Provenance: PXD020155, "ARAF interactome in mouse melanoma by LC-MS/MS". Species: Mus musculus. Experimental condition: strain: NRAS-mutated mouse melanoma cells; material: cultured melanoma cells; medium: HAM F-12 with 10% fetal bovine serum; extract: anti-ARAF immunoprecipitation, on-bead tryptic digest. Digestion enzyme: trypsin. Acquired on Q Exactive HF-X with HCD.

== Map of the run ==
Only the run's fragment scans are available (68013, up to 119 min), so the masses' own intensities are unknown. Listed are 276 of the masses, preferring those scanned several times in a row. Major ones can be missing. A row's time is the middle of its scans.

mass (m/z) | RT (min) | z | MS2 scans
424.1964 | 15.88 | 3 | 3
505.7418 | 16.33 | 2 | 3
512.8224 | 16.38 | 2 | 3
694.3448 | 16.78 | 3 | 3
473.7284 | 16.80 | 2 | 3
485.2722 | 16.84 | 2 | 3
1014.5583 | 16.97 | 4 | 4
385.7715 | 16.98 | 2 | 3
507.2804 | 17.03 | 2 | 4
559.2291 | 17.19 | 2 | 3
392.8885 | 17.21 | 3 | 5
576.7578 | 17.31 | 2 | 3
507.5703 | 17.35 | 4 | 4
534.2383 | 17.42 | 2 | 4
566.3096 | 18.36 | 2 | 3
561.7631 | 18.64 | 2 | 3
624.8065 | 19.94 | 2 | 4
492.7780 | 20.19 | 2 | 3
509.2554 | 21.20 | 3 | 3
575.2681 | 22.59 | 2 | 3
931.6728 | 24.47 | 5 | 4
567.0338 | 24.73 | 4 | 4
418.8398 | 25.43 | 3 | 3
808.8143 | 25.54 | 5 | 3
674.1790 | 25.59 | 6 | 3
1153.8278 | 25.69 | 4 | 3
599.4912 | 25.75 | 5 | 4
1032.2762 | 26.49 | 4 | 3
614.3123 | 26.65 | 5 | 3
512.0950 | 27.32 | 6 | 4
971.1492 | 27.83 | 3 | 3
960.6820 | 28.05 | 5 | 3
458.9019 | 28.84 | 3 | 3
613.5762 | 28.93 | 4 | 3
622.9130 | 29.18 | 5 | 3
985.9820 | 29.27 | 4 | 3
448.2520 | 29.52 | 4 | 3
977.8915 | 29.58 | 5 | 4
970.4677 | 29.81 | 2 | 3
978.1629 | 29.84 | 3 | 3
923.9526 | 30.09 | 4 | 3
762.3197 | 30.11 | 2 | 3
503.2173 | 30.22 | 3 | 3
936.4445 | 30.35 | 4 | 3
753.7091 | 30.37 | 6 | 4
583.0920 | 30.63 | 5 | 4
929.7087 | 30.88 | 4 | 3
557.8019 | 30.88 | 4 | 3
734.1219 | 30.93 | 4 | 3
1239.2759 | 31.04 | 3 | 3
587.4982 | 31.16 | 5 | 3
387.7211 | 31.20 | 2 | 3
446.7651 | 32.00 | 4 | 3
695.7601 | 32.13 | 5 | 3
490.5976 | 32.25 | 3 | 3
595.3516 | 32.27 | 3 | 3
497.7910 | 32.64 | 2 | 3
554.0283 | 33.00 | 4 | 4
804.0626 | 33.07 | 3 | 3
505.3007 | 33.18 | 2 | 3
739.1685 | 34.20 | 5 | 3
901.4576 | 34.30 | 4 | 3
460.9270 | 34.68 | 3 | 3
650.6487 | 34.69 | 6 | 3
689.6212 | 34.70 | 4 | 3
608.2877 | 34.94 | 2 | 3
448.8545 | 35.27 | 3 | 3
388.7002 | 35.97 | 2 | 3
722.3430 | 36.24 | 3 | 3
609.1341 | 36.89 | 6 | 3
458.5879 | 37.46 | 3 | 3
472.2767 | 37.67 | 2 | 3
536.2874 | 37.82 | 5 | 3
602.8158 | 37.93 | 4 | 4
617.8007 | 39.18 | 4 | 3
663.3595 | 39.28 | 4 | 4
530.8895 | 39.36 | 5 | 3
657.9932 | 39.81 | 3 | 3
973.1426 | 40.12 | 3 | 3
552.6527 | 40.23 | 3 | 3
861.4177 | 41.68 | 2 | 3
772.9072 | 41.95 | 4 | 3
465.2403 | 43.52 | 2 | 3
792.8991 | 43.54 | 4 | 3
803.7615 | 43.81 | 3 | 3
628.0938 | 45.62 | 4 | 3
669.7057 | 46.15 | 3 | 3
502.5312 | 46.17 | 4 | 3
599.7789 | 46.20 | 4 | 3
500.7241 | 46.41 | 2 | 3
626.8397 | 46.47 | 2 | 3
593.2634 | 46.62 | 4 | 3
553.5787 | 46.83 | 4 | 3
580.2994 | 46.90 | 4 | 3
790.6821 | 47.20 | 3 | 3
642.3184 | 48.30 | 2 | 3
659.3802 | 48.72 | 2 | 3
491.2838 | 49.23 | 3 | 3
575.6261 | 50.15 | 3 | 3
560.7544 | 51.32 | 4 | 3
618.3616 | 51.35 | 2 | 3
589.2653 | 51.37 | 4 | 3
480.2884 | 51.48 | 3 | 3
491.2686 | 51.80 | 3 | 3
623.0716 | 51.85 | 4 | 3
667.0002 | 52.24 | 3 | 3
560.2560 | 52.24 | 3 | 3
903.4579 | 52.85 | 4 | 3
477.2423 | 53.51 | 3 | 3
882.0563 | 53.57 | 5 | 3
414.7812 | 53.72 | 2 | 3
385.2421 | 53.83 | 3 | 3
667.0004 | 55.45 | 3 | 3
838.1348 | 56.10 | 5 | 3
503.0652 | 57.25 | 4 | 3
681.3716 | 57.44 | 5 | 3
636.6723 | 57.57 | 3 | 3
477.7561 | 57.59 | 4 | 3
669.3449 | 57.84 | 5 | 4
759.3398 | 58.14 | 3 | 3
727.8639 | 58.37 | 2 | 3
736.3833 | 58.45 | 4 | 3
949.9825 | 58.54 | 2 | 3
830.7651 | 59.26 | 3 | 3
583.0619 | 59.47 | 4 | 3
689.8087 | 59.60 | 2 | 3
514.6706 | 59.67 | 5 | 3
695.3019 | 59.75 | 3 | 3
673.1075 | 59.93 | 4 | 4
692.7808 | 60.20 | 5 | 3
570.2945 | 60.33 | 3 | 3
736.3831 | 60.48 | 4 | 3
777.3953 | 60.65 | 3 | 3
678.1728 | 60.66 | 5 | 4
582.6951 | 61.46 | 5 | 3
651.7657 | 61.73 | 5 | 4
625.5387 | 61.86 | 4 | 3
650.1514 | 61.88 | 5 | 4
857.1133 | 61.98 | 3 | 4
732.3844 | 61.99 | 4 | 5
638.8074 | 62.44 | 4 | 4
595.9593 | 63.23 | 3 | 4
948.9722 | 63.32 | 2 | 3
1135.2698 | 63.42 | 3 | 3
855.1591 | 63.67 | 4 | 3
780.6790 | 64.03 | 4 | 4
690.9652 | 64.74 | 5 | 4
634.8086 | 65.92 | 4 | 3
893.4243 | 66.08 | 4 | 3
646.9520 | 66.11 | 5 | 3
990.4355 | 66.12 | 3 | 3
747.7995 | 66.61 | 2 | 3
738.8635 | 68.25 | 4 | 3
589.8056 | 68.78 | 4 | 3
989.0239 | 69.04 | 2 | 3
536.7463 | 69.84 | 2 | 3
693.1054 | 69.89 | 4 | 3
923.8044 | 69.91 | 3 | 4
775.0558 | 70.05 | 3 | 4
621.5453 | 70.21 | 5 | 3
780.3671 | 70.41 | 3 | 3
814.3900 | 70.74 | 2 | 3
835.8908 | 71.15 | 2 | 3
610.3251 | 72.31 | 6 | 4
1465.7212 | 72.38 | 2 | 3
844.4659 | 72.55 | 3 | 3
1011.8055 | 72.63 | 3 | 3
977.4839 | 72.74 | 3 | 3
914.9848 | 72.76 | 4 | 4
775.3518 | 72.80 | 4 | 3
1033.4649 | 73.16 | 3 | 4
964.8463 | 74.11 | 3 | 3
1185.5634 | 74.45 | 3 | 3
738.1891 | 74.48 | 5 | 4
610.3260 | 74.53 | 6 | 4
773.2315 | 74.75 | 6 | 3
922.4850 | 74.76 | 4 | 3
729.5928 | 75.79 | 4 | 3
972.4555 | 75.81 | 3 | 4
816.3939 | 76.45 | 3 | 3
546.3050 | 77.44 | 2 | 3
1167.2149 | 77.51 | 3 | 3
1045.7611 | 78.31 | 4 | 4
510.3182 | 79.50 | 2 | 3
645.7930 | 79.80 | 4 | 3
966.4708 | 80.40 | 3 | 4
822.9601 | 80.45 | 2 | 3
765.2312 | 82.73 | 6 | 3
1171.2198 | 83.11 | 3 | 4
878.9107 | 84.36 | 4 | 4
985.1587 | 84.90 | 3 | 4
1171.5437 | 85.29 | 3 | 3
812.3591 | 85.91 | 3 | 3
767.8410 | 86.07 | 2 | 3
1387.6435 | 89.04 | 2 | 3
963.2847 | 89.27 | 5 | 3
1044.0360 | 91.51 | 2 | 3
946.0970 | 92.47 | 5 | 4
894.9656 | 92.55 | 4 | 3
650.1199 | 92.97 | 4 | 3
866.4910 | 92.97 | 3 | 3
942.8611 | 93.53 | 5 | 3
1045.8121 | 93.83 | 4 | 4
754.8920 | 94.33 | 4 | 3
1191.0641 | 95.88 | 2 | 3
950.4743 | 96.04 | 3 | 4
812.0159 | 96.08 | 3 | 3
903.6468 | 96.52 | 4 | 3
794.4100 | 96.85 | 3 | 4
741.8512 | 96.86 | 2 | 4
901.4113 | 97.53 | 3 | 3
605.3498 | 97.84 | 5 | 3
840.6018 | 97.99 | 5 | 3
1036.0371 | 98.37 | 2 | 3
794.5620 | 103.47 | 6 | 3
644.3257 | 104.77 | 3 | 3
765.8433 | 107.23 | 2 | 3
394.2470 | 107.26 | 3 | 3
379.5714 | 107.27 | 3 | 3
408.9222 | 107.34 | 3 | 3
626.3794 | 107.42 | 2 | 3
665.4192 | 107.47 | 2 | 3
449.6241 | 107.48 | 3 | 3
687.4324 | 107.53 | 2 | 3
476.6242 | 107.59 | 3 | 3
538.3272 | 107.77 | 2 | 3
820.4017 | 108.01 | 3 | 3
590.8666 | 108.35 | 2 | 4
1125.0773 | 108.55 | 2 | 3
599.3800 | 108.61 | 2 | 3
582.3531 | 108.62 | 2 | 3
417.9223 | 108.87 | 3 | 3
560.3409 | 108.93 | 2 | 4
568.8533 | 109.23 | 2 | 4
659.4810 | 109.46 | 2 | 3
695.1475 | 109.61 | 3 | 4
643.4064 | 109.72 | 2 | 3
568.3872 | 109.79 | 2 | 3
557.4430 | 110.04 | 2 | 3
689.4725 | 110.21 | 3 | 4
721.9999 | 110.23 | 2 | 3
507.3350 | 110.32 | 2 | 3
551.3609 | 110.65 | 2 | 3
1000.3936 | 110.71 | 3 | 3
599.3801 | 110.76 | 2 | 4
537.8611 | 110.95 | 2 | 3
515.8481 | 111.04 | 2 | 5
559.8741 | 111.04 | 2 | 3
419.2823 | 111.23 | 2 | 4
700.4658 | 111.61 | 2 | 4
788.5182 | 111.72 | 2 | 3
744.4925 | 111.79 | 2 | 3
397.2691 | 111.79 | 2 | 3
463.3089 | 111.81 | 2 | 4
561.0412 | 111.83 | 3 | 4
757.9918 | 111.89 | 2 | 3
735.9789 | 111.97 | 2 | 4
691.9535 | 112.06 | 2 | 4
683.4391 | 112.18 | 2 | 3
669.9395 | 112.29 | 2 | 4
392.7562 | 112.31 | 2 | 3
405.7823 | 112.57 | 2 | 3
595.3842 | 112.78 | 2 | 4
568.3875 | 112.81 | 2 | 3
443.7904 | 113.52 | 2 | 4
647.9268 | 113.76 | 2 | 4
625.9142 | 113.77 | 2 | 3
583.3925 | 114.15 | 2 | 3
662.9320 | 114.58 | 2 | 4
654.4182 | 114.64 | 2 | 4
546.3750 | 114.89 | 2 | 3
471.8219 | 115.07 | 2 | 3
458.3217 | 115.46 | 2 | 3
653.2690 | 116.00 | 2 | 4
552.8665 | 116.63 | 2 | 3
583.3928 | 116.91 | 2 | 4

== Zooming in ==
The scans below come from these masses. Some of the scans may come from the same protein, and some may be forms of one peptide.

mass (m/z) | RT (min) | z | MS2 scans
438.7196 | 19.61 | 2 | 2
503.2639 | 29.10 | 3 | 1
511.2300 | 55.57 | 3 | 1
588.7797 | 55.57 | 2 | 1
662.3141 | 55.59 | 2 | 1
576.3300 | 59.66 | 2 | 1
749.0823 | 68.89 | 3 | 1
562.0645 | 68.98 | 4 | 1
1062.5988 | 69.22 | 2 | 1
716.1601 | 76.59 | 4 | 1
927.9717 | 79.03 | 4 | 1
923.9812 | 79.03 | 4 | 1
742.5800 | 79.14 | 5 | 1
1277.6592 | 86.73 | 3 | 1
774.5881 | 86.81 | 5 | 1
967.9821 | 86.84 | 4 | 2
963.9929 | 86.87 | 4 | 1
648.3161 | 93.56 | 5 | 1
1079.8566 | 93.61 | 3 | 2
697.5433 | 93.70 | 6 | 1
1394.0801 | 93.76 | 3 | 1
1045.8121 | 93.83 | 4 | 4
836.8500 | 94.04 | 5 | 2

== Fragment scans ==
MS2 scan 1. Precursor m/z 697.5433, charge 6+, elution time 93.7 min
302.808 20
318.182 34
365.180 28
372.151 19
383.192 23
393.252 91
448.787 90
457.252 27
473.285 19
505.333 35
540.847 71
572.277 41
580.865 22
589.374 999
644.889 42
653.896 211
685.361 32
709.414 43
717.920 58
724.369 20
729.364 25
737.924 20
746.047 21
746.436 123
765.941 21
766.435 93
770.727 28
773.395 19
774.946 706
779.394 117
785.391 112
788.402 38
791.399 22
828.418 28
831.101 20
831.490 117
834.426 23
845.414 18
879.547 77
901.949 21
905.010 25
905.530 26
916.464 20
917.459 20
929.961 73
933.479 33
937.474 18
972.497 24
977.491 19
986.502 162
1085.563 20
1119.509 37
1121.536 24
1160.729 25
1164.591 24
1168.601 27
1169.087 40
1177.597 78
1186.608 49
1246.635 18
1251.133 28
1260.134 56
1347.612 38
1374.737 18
Marked peaks:
mz,ion
318.182,b3
372.151,internal GGQE
393.252,y10+++
448.787,y7++
505.333,y8++
540.847,y9++
580.865,y10-NH3++
589.374,y10++
644.889,y11-H2O++
653.896,y11++
709.414,y12-NH3++
717.920,y12++
729.364,b13-H2O++
737.924,y13-NH3++
746.436,y13++
765.941,y14-H2O++
766.435,y14-NH3++
774.946,y14++
788.402,b7
791.399,b21+++
831.490,y15++
879.547,y7-NH3
917.459,b8
929.961,b16++
977.491,b17-H2O++
986.502,b17++
1085.563,b19++
1119.509,b10
1160.729,y10-NH3
1177.597,b21-H2O++
1186.608,b21++
1251.133,b22-H2O++
1260.134,b22++
1347.612,b12
Suggested sequence: LGFYGLHESDLDKVFHLPTTTFIGGQEPALPLREIIR
Reliability: 0.99
Alternatives: nothing close
Source protein: 2-oxoglutarate dehydrogenase complex component E1 (Ogdh, Q60597)

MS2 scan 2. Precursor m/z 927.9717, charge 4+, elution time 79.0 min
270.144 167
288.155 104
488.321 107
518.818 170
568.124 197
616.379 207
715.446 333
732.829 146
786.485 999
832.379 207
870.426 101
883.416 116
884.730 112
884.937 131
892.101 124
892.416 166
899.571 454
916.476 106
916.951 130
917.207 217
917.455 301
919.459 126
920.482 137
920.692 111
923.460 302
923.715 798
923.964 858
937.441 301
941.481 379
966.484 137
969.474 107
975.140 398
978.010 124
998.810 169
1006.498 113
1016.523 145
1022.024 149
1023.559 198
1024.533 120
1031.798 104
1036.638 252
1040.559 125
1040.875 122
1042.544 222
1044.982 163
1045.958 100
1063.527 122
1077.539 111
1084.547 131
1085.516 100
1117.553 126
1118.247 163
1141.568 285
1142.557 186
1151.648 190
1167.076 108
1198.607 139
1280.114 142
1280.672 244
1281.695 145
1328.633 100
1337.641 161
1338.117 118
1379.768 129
Marked peaks:
mz,ion
270.144,b3-H2O
288.155,b3
488.321,y4
518.818,y9++
616.379,y5
715.446,y6
732.829,b14++
786.485,y7
832.379,b16++
870.426,b9
899.571,y8
923.460,parent-H2O++++
923.715,parent-NH3++++
923.964,parent-NH3++++ M+1
937.441,b26+++
975.140,b27+++
998.810,b28+++
1016.523,y27+++
1023.559,y18++
1036.638,y9
1044.982,b20++
1085.516,b11
1117.553,y30+++
1151.648,y10
1198.607,b12
1328.633,b25-NH3++
1379.768,y12
Suggested sequence: SSLATMAHAQSLVEAQPNVDKLVEDHLAVQSLIR + a calcium ion in place of two protons (+37.947 Da) (site open)
Reliability: 0.90
Alternatives: nothing close
Source protein: 2-oxoglutarate dehydrogenase complex component E1 (Ogdh, Q60597)

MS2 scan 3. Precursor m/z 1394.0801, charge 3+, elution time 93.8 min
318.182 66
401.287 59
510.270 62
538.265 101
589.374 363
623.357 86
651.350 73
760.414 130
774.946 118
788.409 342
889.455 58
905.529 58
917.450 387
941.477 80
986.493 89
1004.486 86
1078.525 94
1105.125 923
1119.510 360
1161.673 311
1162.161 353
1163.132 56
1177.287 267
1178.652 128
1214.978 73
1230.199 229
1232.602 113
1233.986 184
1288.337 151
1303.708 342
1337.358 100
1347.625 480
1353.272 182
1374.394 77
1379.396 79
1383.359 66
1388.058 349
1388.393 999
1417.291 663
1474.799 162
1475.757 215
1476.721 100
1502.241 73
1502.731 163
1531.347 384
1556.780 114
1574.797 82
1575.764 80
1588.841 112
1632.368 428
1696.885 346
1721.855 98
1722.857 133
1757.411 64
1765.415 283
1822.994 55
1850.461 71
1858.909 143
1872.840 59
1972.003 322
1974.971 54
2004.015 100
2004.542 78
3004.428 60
The same neutral mass as scan 1, at another charge and at about the same time. Shared peaks include scan 1's b3, b7, b8, b10, b12, b17++, y10++ and y14++.
Marked peaks:
mz,ion
318.182,b3
401.287,y3
510.270,a5
538.265,b5
589.374,y10++
623.357,a6
651.350,b6
760.414,a7
774.946,y14++
788.409,b7
889.455,a8
917.450,b8
986.493,b17++
1004.486,b9
1105.125,y20++
1119.510,b10
1161.673,y21++
1230.199,y22++
1232.602,b11
1303.708,y23++
1347.625,b12
1353.272,y24++
1388.058,parent-H2O+++
1388.393,parent-NH3+++
1417.291,y25++
1474.799,y26++
1502.241,b27++
1502.731,b27++ M+1
1531.347,y27++
1556.780,b14-H2O
1574.797,b14
1632.368,y29++
1696.885,y30++
1721.855,b15
1722.857,b15 M+1
1765.415,y31++
1850.461,y33++
1858.909,b16
1972.003,b17
Suggested sequence: LGFYGLHESDLDKVFHLPTTTFIGGQEPALPLREIIR
Reliability: 0.99
Alternatives: nothing close
Source protein: 2-oxoglutarate dehydrogenase complex component E1 (Ogdh, Q60597)

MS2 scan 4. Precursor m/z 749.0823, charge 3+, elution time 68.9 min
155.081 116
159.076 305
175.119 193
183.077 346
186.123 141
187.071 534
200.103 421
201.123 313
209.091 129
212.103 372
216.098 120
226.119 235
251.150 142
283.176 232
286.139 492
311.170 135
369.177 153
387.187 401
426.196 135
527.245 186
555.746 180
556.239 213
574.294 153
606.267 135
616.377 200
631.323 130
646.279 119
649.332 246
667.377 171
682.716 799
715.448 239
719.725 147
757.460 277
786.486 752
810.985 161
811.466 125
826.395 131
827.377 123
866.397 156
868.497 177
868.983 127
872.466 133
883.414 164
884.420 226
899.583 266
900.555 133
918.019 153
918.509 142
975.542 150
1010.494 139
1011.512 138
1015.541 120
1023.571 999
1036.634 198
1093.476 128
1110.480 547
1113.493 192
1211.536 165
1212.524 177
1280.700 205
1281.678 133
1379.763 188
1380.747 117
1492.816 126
Relative to scan 2, this peptide measures about 1463.63 Da lighter. Shared peaks include scan 2's y5, y6, y7, y8, y9, y12 and y18++.
Marked peaks:
mz,ion
175.119,y1
183.077,b2-NH3
200.103,b2
311.170,internal PNV
616.377,y5
667.377,internal PNVDKL
682.716,y18+++
715.448,y6
786.486,y7
810.985,y14++
868.497,y15++
899.583,y8
918.019,y16++
1023.571,y18++
1036.634,y9
1280.700,y11
1379.763,y12
Suggested sequence: AQPNVDKLVEDHLAVQSLIR
Reliability: 0.99
Alternatives: nothing close
Source protein: 2-oxoglutarate dehydrogenase complex component E1 (Ogdh, Q60597)

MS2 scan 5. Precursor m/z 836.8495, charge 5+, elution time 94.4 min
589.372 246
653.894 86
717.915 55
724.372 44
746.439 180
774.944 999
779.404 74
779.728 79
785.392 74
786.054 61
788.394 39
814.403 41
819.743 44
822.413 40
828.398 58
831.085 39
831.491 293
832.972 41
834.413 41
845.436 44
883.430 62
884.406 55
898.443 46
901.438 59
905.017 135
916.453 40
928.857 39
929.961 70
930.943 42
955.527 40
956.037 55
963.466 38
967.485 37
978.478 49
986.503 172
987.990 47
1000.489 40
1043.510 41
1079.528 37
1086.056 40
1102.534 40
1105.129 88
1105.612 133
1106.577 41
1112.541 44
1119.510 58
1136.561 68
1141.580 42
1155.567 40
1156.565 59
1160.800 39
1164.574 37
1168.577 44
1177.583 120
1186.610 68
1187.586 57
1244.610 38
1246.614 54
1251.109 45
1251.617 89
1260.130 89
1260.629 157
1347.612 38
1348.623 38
Same neutral mass as scan 1, at another charge. Shared peaks include scan 1's b21++, b22++, y10++, y11++, y12++, y13++, y14++ and y15++.
Marked peaks:
mz,ion
589.372,y10++
653.894,y11++
717.915,y12++
746.439,y13++
774.944,y14++
788.394,b7
831.491,y15++
905.017,y16++
929.961,b16++
986.503,b17++
1105.129,y20++
1119.510,b10
1177.583,b21-H2O++
1186.610,b21++
1251.109,b22-H2O++
1251.617,b22-NH3++
1260.130,b22++
1260.629,b34+++
1347.612,b12
1348.623,b12 M+1
Suggested sequence: LGFYGLHESDLDKVFHLPTTTFIGGQEPALPLREIIR
Reliability: 0.90
Alternatives: nothing close
Source protein: 2-oxoglutarate dehydrogenase complex component E1 (Ogdh, Q60597)

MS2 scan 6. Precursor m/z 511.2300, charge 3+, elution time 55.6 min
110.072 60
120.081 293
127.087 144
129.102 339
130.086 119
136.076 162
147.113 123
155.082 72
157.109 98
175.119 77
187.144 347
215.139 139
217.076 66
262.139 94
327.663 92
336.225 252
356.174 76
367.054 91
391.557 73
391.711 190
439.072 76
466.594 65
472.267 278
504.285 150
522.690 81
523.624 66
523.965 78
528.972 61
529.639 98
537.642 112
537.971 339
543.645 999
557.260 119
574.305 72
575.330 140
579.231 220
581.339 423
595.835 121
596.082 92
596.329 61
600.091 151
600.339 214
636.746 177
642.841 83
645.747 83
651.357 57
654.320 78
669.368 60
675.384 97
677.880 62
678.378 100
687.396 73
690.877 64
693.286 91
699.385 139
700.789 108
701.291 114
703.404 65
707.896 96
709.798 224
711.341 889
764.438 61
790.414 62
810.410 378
Marked peaks:
mz,ion
110.072,H immonium
120.081,F immonium
129.102,y1-H2O
130.086,y1-NH3
136.076,Y immonium
147.113,y1
262.139,y2
579.231,b10++
693.286,b12++
700.789,y12-H2O++
701.291,y12-NH3++
709.798,y12++
Suggested sequence: LGFYGLHESDLDK and a calcium ion in place of two protons (+37.947 Da), position not fixed by the fragments
Reliability: 0.40
Alternatives: nothing close
Source protein: 2-oxoglutarate dehydrogenase complex component E1 (Ogdh, Q60597), if the peptide is right

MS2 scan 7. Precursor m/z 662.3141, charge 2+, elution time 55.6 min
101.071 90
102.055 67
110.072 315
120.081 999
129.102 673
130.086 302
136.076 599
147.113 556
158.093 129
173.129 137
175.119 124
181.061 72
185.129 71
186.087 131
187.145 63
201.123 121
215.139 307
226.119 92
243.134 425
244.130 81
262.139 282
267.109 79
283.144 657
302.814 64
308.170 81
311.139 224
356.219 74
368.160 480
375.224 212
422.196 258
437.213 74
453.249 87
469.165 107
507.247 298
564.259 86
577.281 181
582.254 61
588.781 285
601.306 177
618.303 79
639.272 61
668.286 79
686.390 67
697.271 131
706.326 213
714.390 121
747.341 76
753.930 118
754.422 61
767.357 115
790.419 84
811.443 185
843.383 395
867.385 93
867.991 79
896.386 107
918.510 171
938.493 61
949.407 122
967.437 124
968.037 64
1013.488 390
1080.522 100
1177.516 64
Marked peaks:
mz,ion
102.055,E immonium
110.072,H immonium
120.081,F immonium
129.102,y1-H2O
130.086,y1-NH3
136.076,Y immonium
147.113,y1
244.130,y2-H2O
262.139,y2
267.109,internal HE
283.144,a2
308.170,internal GLH
311.139,b2
368.160,b3
375.224,y3
422.196,y7++
437.213,internal GLHE
469.165,internal HESD
507.247,y9++
577.281,y5
588.781,y10++
618.303,b5
706.326,y6
747.341,b6
843.383,y7
949.407,b8
1013.488,y9
1177.516,b10
Suggested sequence: FYGLHESDLDK
Reliability: 0.99
Alternatives: nothing close
Source protein: 2-oxoglutarate dehydrogenase complex component E1 (Ogdh, Q60597)

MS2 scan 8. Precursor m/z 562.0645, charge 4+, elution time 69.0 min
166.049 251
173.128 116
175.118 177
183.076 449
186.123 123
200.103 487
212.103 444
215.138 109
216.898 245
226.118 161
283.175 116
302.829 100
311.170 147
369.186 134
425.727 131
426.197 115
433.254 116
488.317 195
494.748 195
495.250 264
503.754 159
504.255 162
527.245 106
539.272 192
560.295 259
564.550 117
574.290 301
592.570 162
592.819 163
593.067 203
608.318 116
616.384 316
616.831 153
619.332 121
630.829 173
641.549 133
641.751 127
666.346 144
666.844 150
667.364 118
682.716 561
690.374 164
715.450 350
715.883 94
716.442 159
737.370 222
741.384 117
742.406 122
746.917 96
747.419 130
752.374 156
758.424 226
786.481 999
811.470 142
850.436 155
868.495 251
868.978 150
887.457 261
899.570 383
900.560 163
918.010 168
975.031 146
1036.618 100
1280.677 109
The same neutral mass as scan 4, in a different charge state and at about the same time. Recurring here: that scan's y6, y7, y8, y9, y11, y15++, y16++ and y18+++.
Marked peaks:
mz,ion
175.118,y1
183.076,b2-NH3
200.103,b2
311.170,internal PNV
426.197,internal PNVD
488.317,y4
539.272,b10-NH3++
616.384,y5
682.716,y18+++
690.374,y12++
715.450,y6
746.917,y13++
747.419,y13++ M+1
786.481,y7
868.495,y15++
899.570,y8
918.010,y16++
975.031,y17++
1036.618,y9
1280.677,y11
Suggested sequence: AQPNVDKLVEDHLAVQSLIR
Reliability: 0.99
Alternatives: nothing close
Source protein: 2-oxoglutarate dehydrogenase complex component E1 (Ogdh, Q60597)

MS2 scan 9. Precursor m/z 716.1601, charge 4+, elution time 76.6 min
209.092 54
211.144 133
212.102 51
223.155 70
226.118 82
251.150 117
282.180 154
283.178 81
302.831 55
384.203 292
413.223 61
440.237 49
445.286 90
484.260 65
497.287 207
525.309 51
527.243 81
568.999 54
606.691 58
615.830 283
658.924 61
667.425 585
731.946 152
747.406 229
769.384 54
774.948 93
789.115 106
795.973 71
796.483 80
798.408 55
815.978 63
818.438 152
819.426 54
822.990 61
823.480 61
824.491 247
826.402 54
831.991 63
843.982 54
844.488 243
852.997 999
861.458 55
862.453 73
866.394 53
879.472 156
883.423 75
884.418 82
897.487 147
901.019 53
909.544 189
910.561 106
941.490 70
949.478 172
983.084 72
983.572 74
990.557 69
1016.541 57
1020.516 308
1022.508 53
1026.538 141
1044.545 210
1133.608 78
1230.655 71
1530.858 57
Marked peaks:
mz,ion
211.144,internal LP
223.155,internal HL-CO
251.150,internal HL
282.180,internal PAL
384.203,b3
440.237,b8-H2O++
445.286,y11+++
497.287,b4
568.999,y15+++
606.691,y16+++
667.425,y11++
731.946,y12++
789.115,y21+++
795.973,y13++
815.978,y14-NH3++
824.491,y14++
843.982,y15-H2O++
852.997,y15++
879.472,b8-H2O
897.487,b8
901.019,y16-NH3++
909.544,y16++
983.084,y17++
1026.538,b9-H2O
1044.545,b9
Suggested sequence: VFHLPTTTFIGGQEPALPLREIIRR
Reliability: 0.90
Alternatives: nothing close
Source protein: 2-oxoglutarate dehydrogenase complex component E1 (Ogdh, Q60597)
Probable second peptide in the scan: SIPLAMAPVFEQK (2+, m/z 715.89): y6 747.406, y7 818.438, y8 949.478, y9 1020.516, y10 1133.608, y11 1230.655

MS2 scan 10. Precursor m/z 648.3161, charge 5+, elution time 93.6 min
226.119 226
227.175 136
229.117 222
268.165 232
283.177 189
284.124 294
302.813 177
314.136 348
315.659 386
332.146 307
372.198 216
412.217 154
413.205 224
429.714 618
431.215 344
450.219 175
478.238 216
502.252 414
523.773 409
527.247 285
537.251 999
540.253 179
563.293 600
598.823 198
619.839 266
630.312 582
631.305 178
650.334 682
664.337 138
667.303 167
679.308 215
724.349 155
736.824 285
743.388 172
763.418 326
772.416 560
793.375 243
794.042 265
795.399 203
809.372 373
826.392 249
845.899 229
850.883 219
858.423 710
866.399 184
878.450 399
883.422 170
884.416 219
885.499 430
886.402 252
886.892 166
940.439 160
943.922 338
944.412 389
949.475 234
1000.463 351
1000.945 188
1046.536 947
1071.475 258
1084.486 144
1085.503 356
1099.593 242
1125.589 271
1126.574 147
Marked peaks:
mz,ion
227.175,internal IL
229.117,internal LD
268.165,internal PLG
284.124,internal PAD
314.136,b3-H2O
315.659,b6++
332.146,b3
372.198,b7++
413.205,b4-H2O
429.714,b8++
431.215,b4
450.219,y4
478.238,b9++
502.252,b5
523.773,y10++
537.251,y5
563.293,b11++
619.839,b12++
630.312,b6
650.334,y6
736.824,y14++
743.388,b7
763.418,y7
793.375,y15++
850.883,y16++
858.423,b8
878.450,y8
886.402,y17++
943.922,y18++
949.475,y9
1000.463,y19++
1046.536,y10
1085.503,y21++
1125.589,b11
Suggested sequence: GHHVAQLDPLGILDADLDSSVPADIISSTDK and a calcium ion in place of two protons (+37.947 Da), position not fixed by the fragments
Reliability: 0.90
Alternatives: nothing close
Source protein: 2-oxoglutarate dehydrogenase complex component E1 (Ogdh, Q60597)

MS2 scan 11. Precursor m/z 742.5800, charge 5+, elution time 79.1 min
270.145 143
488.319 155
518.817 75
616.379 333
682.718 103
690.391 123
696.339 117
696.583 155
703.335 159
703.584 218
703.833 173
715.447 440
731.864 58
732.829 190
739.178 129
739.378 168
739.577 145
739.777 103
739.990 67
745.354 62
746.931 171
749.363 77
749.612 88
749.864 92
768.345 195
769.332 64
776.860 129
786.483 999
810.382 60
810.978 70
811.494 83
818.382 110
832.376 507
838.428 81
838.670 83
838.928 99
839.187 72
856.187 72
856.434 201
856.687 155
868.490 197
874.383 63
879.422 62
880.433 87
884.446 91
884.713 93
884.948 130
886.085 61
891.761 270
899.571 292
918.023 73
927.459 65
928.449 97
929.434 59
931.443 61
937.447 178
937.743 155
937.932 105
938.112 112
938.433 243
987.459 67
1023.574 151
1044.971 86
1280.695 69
Marked peaks:
mz,ion
270.145,b3-H2O
488.319,y4
518.817,y9++
616.379,y5
682.718,y18+++
690.391,y12++
715.447,y6
732.829,b14++
739.178,parent-NH3^5
739.378,parent-NH3^5 M+1
739.577,parent-NH3^5 M+2
739.777,parent-NH3^5 M+3
746.931,y13++
768.345,b15++
786.483,y7
810.978,y14++
832.376,b16++
868.490,y15++
891.761,b25+++
899.571,y8
918.023,y16++
937.447,b26+++
937.932,b18++
987.459,b19++
1023.574,y18++
1044.971,b20++
1280.695,y11
Suggested sequence: SSLATMAHAQSLVEAQPNVDKLVEDHLAVQSLIR and a calcium ion in place of two protons (+37.947 Da), position not fixed by the fragments
Reliability: 0.40
Alternatives: nothing close
Source protein: 2-oxoglutarate dehydrogenase complex component E1 (Ogdh, Q60597), if the peptide is right

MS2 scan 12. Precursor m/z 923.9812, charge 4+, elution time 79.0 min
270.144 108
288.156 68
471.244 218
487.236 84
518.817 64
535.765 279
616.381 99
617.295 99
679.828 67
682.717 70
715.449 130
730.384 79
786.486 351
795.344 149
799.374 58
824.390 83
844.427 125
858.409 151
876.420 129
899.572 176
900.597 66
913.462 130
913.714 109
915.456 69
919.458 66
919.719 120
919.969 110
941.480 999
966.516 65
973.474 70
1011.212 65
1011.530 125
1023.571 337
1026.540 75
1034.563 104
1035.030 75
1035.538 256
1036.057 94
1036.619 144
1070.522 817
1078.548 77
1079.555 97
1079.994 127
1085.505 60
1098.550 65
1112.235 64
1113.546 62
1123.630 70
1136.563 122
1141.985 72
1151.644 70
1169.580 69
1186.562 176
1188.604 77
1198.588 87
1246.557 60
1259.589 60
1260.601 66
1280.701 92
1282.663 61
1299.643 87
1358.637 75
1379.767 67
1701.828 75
Marked peaks:
mz,ion
270.144,b3-H2O
288.156,b3
518.817,y9++
616.381,y5
682.717,y18+++
715.449,y6
786.486,y7
799.374,b8
824.390,b16++
899.572,y8
919.719,parent-NH3++++
919.969,parent-NH3++++ M+1
966.516,y17-NH3++
1011.212,y27+++
1023.571,y18++
1036.619,y9
1078.548,y29+++
1085.505,b11
1112.235,y30+++
1151.644,y10
1198.588,b12
1280.701,y11
1379.767,y12
Suggested sequence: SSLATMAHAQSLVEAQPNVDKLVEDHLAVQSLIR with a sodium ion in place of a proton (+21.982 Da); the site is not settled
Reliability: 0.40
Alternatives: nothing close
Source protein: 2-oxoglutarate dehydrogenase complex component E1 (Ogdh, Q60597), if the peptide is right

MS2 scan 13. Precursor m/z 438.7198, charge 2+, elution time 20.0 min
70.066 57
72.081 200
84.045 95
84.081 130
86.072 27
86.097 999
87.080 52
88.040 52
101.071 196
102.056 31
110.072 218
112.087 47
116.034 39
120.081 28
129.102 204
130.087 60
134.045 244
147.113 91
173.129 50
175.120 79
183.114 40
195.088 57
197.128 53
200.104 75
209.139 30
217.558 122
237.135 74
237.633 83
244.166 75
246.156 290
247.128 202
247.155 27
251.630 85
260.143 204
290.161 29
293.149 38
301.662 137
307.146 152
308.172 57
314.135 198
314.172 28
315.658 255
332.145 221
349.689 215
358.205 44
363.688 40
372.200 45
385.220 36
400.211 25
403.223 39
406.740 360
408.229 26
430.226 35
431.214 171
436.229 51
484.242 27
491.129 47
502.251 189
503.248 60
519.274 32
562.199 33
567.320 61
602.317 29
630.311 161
Relative to scan 10, this peptide measures about 2361.12 Da lighter. The peaks in common include that scan's b3, b4, b5, b6, b6++ and b7++.
Marked peaks:
mz,ion
72.081,V immonium
84.045,Q-NH3 immonium
86.097,L/I immonium
88.040,D immonium
101.071,Q immonium
110.072,H immonium
116.034,y1-H2O
134.045,y1
195.088,b2
200.104,internal AQ
209.139,internal HV-CO
237.135,internal HV
247.128,y2
251.630,b5++
307.146,b6-NH3++
308.172,internal HVA
314.135,b3-H2O
315.658,b6++
332.145,b3
363.688,b7-NH3++
372.200,b7++
403.223,a4
431.214,b4
436.229,internal HVAQ
484.242,b5-H2O
502.251,b5
602.317,a6
630.311,b6
Suggested sequence: GHHVAQLD
Reliability: 0.95
Alternatives: nothing close
Source protein: 2-oxoglutarate dehydrogenase complex component E1 (Ogdh, Q60597)

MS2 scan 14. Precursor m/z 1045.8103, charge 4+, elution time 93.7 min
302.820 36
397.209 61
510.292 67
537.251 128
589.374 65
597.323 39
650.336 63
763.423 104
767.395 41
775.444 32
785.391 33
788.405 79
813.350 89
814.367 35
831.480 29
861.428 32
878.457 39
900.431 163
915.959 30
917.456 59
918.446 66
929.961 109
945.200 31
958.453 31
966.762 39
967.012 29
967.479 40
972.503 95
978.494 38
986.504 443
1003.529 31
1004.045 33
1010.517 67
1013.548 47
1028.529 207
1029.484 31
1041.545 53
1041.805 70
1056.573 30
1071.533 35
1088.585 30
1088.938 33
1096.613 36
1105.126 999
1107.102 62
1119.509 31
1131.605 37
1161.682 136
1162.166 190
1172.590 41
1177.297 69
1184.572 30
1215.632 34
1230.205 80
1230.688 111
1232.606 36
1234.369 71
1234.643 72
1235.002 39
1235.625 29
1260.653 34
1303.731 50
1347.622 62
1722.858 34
The same neutral mass as scan 5, at another charge. The peaks in common include scan 5's b10, b12, b16++, b17++, b34+++, y10++, y15++ and y20++.
Marked peaks:
mz,ion
589.374,y10++
788.405,b7
831.480,y15++
861.428,b15++
917.456,b8
929.961,b16++
945.200,y25+++
986.504,b17++
1041.545,parent-NH3++++
1088.585,y29+++
1096.613,y20-NH3++
1105.126,y20++
1119.509,b10
1131.605,y30+++
1161.682,y21++
1177.297,y31+++
1230.205,y22++
1232.606,b11
1260.653,b34+++
1303.731,y23++
1347.622,b12
Suggested sequence: LGFYGLHESDLDKVFHLPTTTFIGGQEPALPLREIIR
Reliability: 0.90
Alternatives: nothing close
Source protein: 2-oxoglutarate dehydrogenase complex component E1 (Ogdh, Q60597)

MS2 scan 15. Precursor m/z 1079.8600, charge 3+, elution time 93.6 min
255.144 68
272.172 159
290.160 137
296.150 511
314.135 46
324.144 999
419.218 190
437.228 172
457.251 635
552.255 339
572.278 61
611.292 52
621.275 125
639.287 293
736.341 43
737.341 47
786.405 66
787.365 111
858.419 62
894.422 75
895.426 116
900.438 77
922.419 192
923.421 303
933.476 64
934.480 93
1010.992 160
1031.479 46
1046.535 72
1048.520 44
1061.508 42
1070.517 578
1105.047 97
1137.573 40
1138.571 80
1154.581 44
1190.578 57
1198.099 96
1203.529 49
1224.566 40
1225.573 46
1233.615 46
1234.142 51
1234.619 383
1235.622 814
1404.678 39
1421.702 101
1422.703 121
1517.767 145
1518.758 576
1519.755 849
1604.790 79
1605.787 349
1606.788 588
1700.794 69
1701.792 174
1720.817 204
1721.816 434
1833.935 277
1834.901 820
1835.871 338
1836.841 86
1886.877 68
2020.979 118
Marked peaks:
mz,ion
314.135,b3-H2O
858.419,b8
1046.535,y10
1190.578,y23++
Suggested sequence: GHHVAQLDPLGILDADLDSSVPADIISSTDK plus a potassium ion in place of a proton (+37.956 Da), site not determined
Reliability: 0.35
Alternatives: nothing close
Source protein: 2-oxoglutarate dehydrogenase complex component E1 (Ogdh, Q60597), if the peptide is right

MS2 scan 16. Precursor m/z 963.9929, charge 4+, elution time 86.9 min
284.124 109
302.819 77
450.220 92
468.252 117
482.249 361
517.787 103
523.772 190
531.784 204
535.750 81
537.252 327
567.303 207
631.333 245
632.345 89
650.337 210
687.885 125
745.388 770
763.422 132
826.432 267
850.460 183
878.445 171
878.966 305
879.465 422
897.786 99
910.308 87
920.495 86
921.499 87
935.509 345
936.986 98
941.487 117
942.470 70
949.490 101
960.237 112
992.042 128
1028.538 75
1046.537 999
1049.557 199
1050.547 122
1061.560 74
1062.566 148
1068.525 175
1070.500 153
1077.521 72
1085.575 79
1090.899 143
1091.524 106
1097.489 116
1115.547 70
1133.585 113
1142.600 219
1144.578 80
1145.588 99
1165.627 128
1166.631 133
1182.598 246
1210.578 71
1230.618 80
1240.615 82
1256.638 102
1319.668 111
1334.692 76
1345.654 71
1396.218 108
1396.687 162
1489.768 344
Compared with scan 10, this peptide measures about 615.40 Da heavier. Shared peaks include scan 10's y4, y5, y6, y7, y8, y9, y10 and y10++.
Marked peaks:
mz,ion
284.124,internal PAD
450.220,y4
482.249,b8++
523.772,y10++
531.784,b9++
537.252,y5
567.303,b10++
631.333,b11++
632.345,b5
650.337,y6
745.388,b13++
763.422,y7
826.432,b7
850.460,b15++
878.445,y8
878.966,b16++
879.465,b16++ M+1
935.509,b17++
949.490,y9
992.042,b18++
1028.538,y10-H2O
1046.537,y10
1049.557,b19++
1062.566,b9
1077.521,y21++
1133.585,b10
1142.600,b21++
1182.598,y23++
1319.668,y13
1345.654,b25-H2O++
1489.768,b13
Suggested sequence: AYQIRGHHVAQLDPLGILDADLDSSVPADIISSTDK and a sodium ion in place of a proton (+21.982 Da), position not fixed by the fragments
Reliability: 0.90
Alternatives: nothing close
Source protein: 2-oxoglutarate dehydrogenase complex component E1 (Ogdh, Q60597)

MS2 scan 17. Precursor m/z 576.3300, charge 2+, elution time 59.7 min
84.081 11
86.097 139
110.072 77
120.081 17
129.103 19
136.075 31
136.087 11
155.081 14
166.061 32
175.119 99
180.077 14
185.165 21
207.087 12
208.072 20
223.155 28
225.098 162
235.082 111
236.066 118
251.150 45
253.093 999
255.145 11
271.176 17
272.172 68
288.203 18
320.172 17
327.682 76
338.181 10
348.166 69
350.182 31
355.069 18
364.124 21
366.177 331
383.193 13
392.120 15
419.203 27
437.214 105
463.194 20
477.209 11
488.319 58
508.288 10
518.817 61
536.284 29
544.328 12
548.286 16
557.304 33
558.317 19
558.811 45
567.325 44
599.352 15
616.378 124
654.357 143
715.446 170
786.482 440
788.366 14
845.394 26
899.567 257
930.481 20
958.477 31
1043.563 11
Against scan 4, the neutral mass is about 1093.58 Da lighter. The peaks in common include scan 4's y1, y5, y6, y7 and y8.
Marked peaks:
mz,ion
86.097,L/I immonium
110.072,H immonium
175.119,y1
223.155,internal HL-CO
225.098,a2
235.082,b2-H2O
251.150,internal HL
253.093,b2
271.176,y2-NH3
288.203,y2
338.181,a3
348.166,b3-H2O
366.177,b3
419.203,b4-H2O
437.214,b4
488.319,y4
508.288,a5
518.817,y9++
536.284,b5
567.325,parent-H2O++
599.352,y5-NH3
616.378,y5
715.446,y6
786.482,y7
899.567,y8
Suggested sequence: DHLAVQSLIR
Reliability: 0.99
Alternatives: nothing close
Source protein: 2-oxoglutarate dehydrogenase complex component E1 (Ogdh, Q60597)

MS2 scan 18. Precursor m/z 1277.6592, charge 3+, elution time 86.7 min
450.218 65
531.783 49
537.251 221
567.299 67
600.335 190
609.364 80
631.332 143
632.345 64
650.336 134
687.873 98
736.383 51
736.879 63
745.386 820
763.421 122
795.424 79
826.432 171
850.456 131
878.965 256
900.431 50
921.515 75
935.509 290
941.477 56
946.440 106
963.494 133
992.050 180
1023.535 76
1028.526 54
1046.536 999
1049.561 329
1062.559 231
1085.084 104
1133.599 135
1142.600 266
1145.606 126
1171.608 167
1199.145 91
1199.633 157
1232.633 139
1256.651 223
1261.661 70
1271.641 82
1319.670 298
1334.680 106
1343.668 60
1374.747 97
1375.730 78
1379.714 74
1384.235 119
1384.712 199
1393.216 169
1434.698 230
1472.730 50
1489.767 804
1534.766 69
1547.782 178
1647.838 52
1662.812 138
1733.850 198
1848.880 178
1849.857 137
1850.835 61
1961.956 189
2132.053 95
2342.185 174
Relative to scan 16, this peptide measures about 21.99 Da lighter. The peaks in common include that scan's b19++, b21++, y4, y5, y6, y7, y10 and y13. Moved by the same mass, divided by the ion's charge: that scan's y23++ to 1171.608.
Marked peaks:
mz,ion
450.218,y4
531.783,b9++
537.251,y5
567.299,b10++
609.364,internal PLGILD
631.332,b11++
632.345,b5
650.336,y6
687.873,b12++
736.383,b13-H2O++
736.879,b13-NH3++
745.386,b13++
763.421,y7
826.432,b7
850.456,b15++
878.965,b16++
935.509,b17++
963.494,b8
992.050,b18++
1028.526,y10-H2O
1046.536,y10
1049.561,b19++
1062.559,b9
1085.084,b20++
1133.599,b10
1142.600,b21++
1145.606,y11
1171.608,y23++
1199.145,b22++
1232.633,y12
1256.651,b23++
1261.661,b11
1271.641,parent-H2O+++
1319.670,y13
1334.680,b25-H2O++
1374.747,b12
1384.712,b26-NH3++
1393.216,b26++
1434.698,y14
1472.730,b13-NH3
1489.767,b13
1534.766,b29++
1547.782,y15
1662.812,y16
1733.850,y17
1848.880,y18
1961.956,y19
2132.053,y21
2342.185,y23
Suggested sequence: AYQIRGHHVAQLDPLGILDADLDSSVPADIISSTDK
Reliability: 0.99
Alternatives: nothing close
Source protein: 2-oxoglutarate dehydrogenase complex component E1 (Ogdh, Q60597)

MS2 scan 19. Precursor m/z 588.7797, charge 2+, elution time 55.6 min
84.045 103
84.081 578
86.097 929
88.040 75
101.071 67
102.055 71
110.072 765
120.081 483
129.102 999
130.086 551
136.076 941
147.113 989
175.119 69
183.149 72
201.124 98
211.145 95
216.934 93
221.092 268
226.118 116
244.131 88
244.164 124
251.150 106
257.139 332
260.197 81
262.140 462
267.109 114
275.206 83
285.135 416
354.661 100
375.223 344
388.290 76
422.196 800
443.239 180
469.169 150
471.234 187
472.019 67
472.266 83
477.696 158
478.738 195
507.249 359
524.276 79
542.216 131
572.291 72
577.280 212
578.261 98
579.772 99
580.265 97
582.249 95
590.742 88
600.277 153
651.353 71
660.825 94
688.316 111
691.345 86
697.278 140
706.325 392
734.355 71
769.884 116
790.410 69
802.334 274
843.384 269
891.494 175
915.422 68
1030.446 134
Compared with scan 7, this peptide measures about 147.07 Da lighter. The peaks in common include scan 7's y1, y2, y3, y5, y6, y7, y7++ and y9++. Shifted by that mass: that scan's b3 to 221.092 (b2 here), b5 to 471.234 (b4 here), b6 to 600.277 (b5 here), b8 to 802.334 (b7 here), b10 to 1030.446 (b9 here).
Marked peaks:
mz,ion
84.045,E-H2O immonium
84.081,K-NH3 immonium
86.097,L/I immonium
88.040,D immonium
102.055,E immonium
110.072,H immonium
129.102,y1-H2O
130.086,y1-NH3
136.076,Y immonium
147.113,y1
221.092,b2
244.131,y2-H2O
251.150,internal LH
262.140,y2
267.109,internal HE
375.223,y3
422.196,y7++
443.239,a4
469.169,internal HESD
471.234,b4
478.738,y8++
507.249,y9++
577.280,y5
579.772,parent-H2O++
580.265,parent-NH3++
600.277,b5
688.316,y6-H2O
706.325,y6
802.334,b7
843.384,y7
915.422,b8
1030.446,b9
Suggested sequence: YGLHESDLDK
Reliability: 0.99
Alternatives: nothing close
Source protein: 2-oxoglutarate dehydrogenase complex component E1 (Ogdh, Q60597)

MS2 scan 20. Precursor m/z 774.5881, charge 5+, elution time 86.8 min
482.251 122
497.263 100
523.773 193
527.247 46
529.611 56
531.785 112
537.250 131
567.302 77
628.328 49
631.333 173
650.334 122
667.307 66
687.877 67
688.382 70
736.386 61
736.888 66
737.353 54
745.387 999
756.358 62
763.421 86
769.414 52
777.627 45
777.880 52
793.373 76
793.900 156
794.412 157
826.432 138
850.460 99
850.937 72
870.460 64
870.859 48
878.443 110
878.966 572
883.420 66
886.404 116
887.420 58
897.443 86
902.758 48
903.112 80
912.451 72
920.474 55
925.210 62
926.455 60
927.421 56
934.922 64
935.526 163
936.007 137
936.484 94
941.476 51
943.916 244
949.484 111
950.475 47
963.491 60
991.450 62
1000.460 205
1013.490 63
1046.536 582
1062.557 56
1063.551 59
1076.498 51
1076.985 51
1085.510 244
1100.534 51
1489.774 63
Compared with scan 18, the neutral mass is about 37.95 Da heavier. Recurring here: scan 18's b13, b13++, b15++, b16++, y5, y6, y7 and y10.
Marked peaks:
mz,ion
482.251,b8++
497.263,b13+++
523.773,y10++
529.611,b14+++
531.785,b9++
537.250,y5
567.302,b10++
631.333,b11++
650.334,y6
687.877,b12++
688.382,b12++ M+1
736.386,b13-H2O++
736.888,b13-H2O++ M+1
745.387,b13++
763.421,y7
793.373,y15++
826.432,b7
850.460,b15++
870.460,b16-NH3++
878.443,y8
878.966,b16++
886.404,y17++
934.922,y18-H2O++
943.916,y18++
949.484,y9
963.491,b8
991.450,y19-H2O++
1000.460,y19++
1046.536,y10
1062.557,b9
1063.551,b9 M+1
1076.498,y21-H2O++
1076.985,y21-NH3++
1085.510,y21++
1489.774,b13
Suggested sequence: AYQIRGHHVAQLDPLGILDADLDSSVPADIISSTDK with a potassium ion in place of a proton (+37.956 Da) (unlocalised)
Reliability: 0.90
Alternatives: nothing close
Source protein: 2-oxoglutarate dehydrogenase complex component E1 (Ogdh, Q60597)

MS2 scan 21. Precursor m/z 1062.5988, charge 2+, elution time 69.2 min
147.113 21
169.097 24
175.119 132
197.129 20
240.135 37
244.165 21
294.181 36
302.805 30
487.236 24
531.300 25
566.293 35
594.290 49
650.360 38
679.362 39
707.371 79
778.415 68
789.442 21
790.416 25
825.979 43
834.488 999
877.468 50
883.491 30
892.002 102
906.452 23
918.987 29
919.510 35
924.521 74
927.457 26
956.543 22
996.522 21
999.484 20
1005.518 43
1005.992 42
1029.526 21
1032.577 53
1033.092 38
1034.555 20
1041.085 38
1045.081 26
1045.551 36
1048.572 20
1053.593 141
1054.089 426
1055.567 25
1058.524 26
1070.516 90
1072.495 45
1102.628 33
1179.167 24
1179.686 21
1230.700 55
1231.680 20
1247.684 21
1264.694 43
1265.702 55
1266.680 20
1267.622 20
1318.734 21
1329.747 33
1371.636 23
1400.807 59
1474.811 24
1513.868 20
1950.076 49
Marked peaks:
mz,ion
175.119,y1
566.293,a5
594.290,b5
650.360,y5
707.371,b6
778.415,b7
789.442,y6-NH3
825.979,y14-NH3++
834.488,y14++
877.468,b8
883.491,y15-NH3++
892.002,y15++
1053.593,parent-H2O++
1054.089,parent-NH3++
1102.628,y9-NH3
1230.700,y10-NH3
1318.734,b12
1329.747,y11-NH3
1400.807,y12-NH3
1513.868,y13-NH3
1950.076,b17
Suggested sequence: LVEDHLAVQSLIRAYQIR
Reliability: 0.99
Alternatives: nothing close
Source protein: 2-oxoglutarate dehydrogenase complex component E1 (Ogdh, Q60597)

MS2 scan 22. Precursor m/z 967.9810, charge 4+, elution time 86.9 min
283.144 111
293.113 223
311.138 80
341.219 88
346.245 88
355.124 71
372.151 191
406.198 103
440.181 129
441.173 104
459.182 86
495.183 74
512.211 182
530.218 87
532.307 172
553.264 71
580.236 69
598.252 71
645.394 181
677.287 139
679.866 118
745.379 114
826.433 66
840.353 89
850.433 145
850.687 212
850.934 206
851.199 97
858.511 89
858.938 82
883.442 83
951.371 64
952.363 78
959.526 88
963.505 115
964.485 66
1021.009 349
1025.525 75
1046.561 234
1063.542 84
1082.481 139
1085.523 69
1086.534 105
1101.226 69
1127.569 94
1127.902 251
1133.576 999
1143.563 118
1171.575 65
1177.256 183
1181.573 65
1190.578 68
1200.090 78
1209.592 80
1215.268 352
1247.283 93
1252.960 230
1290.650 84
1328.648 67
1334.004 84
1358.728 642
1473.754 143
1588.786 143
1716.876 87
Marked peaks: nothing assigned
Suggested sequence: unknown

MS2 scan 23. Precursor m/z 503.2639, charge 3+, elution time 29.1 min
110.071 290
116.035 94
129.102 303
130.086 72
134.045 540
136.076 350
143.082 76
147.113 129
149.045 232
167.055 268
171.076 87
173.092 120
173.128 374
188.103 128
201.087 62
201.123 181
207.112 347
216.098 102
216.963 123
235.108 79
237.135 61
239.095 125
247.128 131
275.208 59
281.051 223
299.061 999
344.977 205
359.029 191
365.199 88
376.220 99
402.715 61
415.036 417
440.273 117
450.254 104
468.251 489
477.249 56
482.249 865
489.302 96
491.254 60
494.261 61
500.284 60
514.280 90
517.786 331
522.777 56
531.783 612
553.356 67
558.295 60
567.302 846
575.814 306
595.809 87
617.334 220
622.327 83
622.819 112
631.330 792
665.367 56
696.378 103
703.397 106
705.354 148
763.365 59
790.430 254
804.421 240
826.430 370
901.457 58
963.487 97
Relative to scan 13, the neutral mass is about 631.34 Da heavier. The peaks in common include scan 13's y1 and y2. Moved by the same mass, divided by the ion's charge: scan 13's b2 to 826.430 (b7 here), b3 to 963.487 (b8 here), b5++ to 567.302 (b10++ here), b6++ to 631.330 (b11++ here).
Marked peaks:
mz,ion
110.071,H immonium
116.035,y1-H2O
134.045,y1
136.076,Y immonium
207.112,a2
235.108,b2
237.135,internal HV
247.128,y2
482.249,b8++
522.777,b9-H2O++
531.783,b9++
558.295,b10-H2O++
567.302,b10++
622.327,b11-H2O++
622.819,b11-NH3++
631.330,b11++
826.430,b7
963.487,b8
Suggested sequence: AYQIRGHHVAQLD
Reliability: 0.99
Alternatives: nothing close
Source protein: 2-oxoglutarate dehydrogenase complex component E1 (Ogdh, Q60597)

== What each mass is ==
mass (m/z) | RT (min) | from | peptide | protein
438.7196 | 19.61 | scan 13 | GHHVAQLD | Ogdh
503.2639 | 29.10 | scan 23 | AYQIRGHHVAQLD | Ogdh
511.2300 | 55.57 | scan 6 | LGFYGLHESDLDK with a calcium ion in place of two protons (+37.947 Da); the site is not settled (only a guess) | Ogdh, if the peptide is right
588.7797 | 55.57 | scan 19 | YGLHESDLDK | Ogdh
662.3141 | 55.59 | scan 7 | FYGLHESDLDK | Ogdh
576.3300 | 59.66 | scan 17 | DHLAVQSLIR | Ogdh
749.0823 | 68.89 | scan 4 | AQPNVDKLVEDHLAVQSLIR | Ogdh
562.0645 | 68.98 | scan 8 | AQPNVDKLVEDHLAVQSLIR | Ogdh
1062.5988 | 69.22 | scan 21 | LVEDHLAVQSLIRAYQIR | Ogdh
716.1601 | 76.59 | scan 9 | VFHLPTTTFIGGQEPALPLREIIRR | Ogdh
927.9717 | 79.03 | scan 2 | SSLATMAHAQSLVEAQPNVDKLVEDHLAVQSLIR with a calcium ion in place of two protons (+37.947 Da); the site is not settled | Ogdh
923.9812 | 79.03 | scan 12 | SSLATMAHAQSLVEAQPNVDKLVEDHLAVQSLIR plus a sodium ion in place of a proton (+21.982 Da), site not determined (only a guess) | Ogdh, if the peptide is right
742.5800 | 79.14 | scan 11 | SSLATMAHAQSLVEAQPNVDKLVEDHLAVQSLIR and a calcium ion in place of two protons (+37.947 Da), position not fixed by the fragments (only a guess) | Ogdh, if the peptide is right
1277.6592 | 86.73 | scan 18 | AYQIRGHHVAQLDPLGILDADLDSSVPADIISSTDK | Ogdh
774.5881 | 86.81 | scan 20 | AYQIRGHHVAQLDPLGILDADLDSSVPADIISSTDK + a potassium ion in place of a proton (+37.956 Da) (site open) | Ogdh
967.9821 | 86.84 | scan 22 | not assigned | -
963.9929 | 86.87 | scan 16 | AYQIRGHHVAQLDPLGILDADLDSSVPADIISSTDK with a sodium ion in place of a proton (+21.982 Da) (unlocalised) | Ogdh
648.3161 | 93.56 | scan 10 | GHHVAQLDPLGILDADLDSSVPADIISSTDK + a calcium ion in place of two protons (+37.947 Da) (site open) | Ogdh
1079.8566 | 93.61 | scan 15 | GHHVAQLDPLGILDADLDSSVPADIISSTDK with a potassium ion in place of a proton (+37.956 Da); the site is not settled (only a guess) | Ogdh, if the peptide is right
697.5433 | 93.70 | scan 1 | LGFYGLHESDLDKVFHLPTTTFIGGQEPALPLREIIR | Ogdh
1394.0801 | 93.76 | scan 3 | LGFYGLHESDLDKVFHLPTTTFIGGQEPALPLREIIR | Ogdh
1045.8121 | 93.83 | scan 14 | LGFYGLHESDLDKVFHLPTTTFIGGQEPALPLREIIR | Ogdh
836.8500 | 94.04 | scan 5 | LGFYGLHESDLDKVFHLPTTTFIGGQEPALPLREIIR | Ogdh

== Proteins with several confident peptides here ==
- Scans 1, 2, 3, 4, 5, 7, 8, 9, 10, 13, 14, 16, 17, 18, 19, 20, 21 and 23: 12 peptides of 2-oxoglutarate dehydrogenase complex component E1 (Ogdh, Q60597). These scans cover residues 102-209 of its 1023 residues. Scans 6, 11, 12 and 15 may belong here too.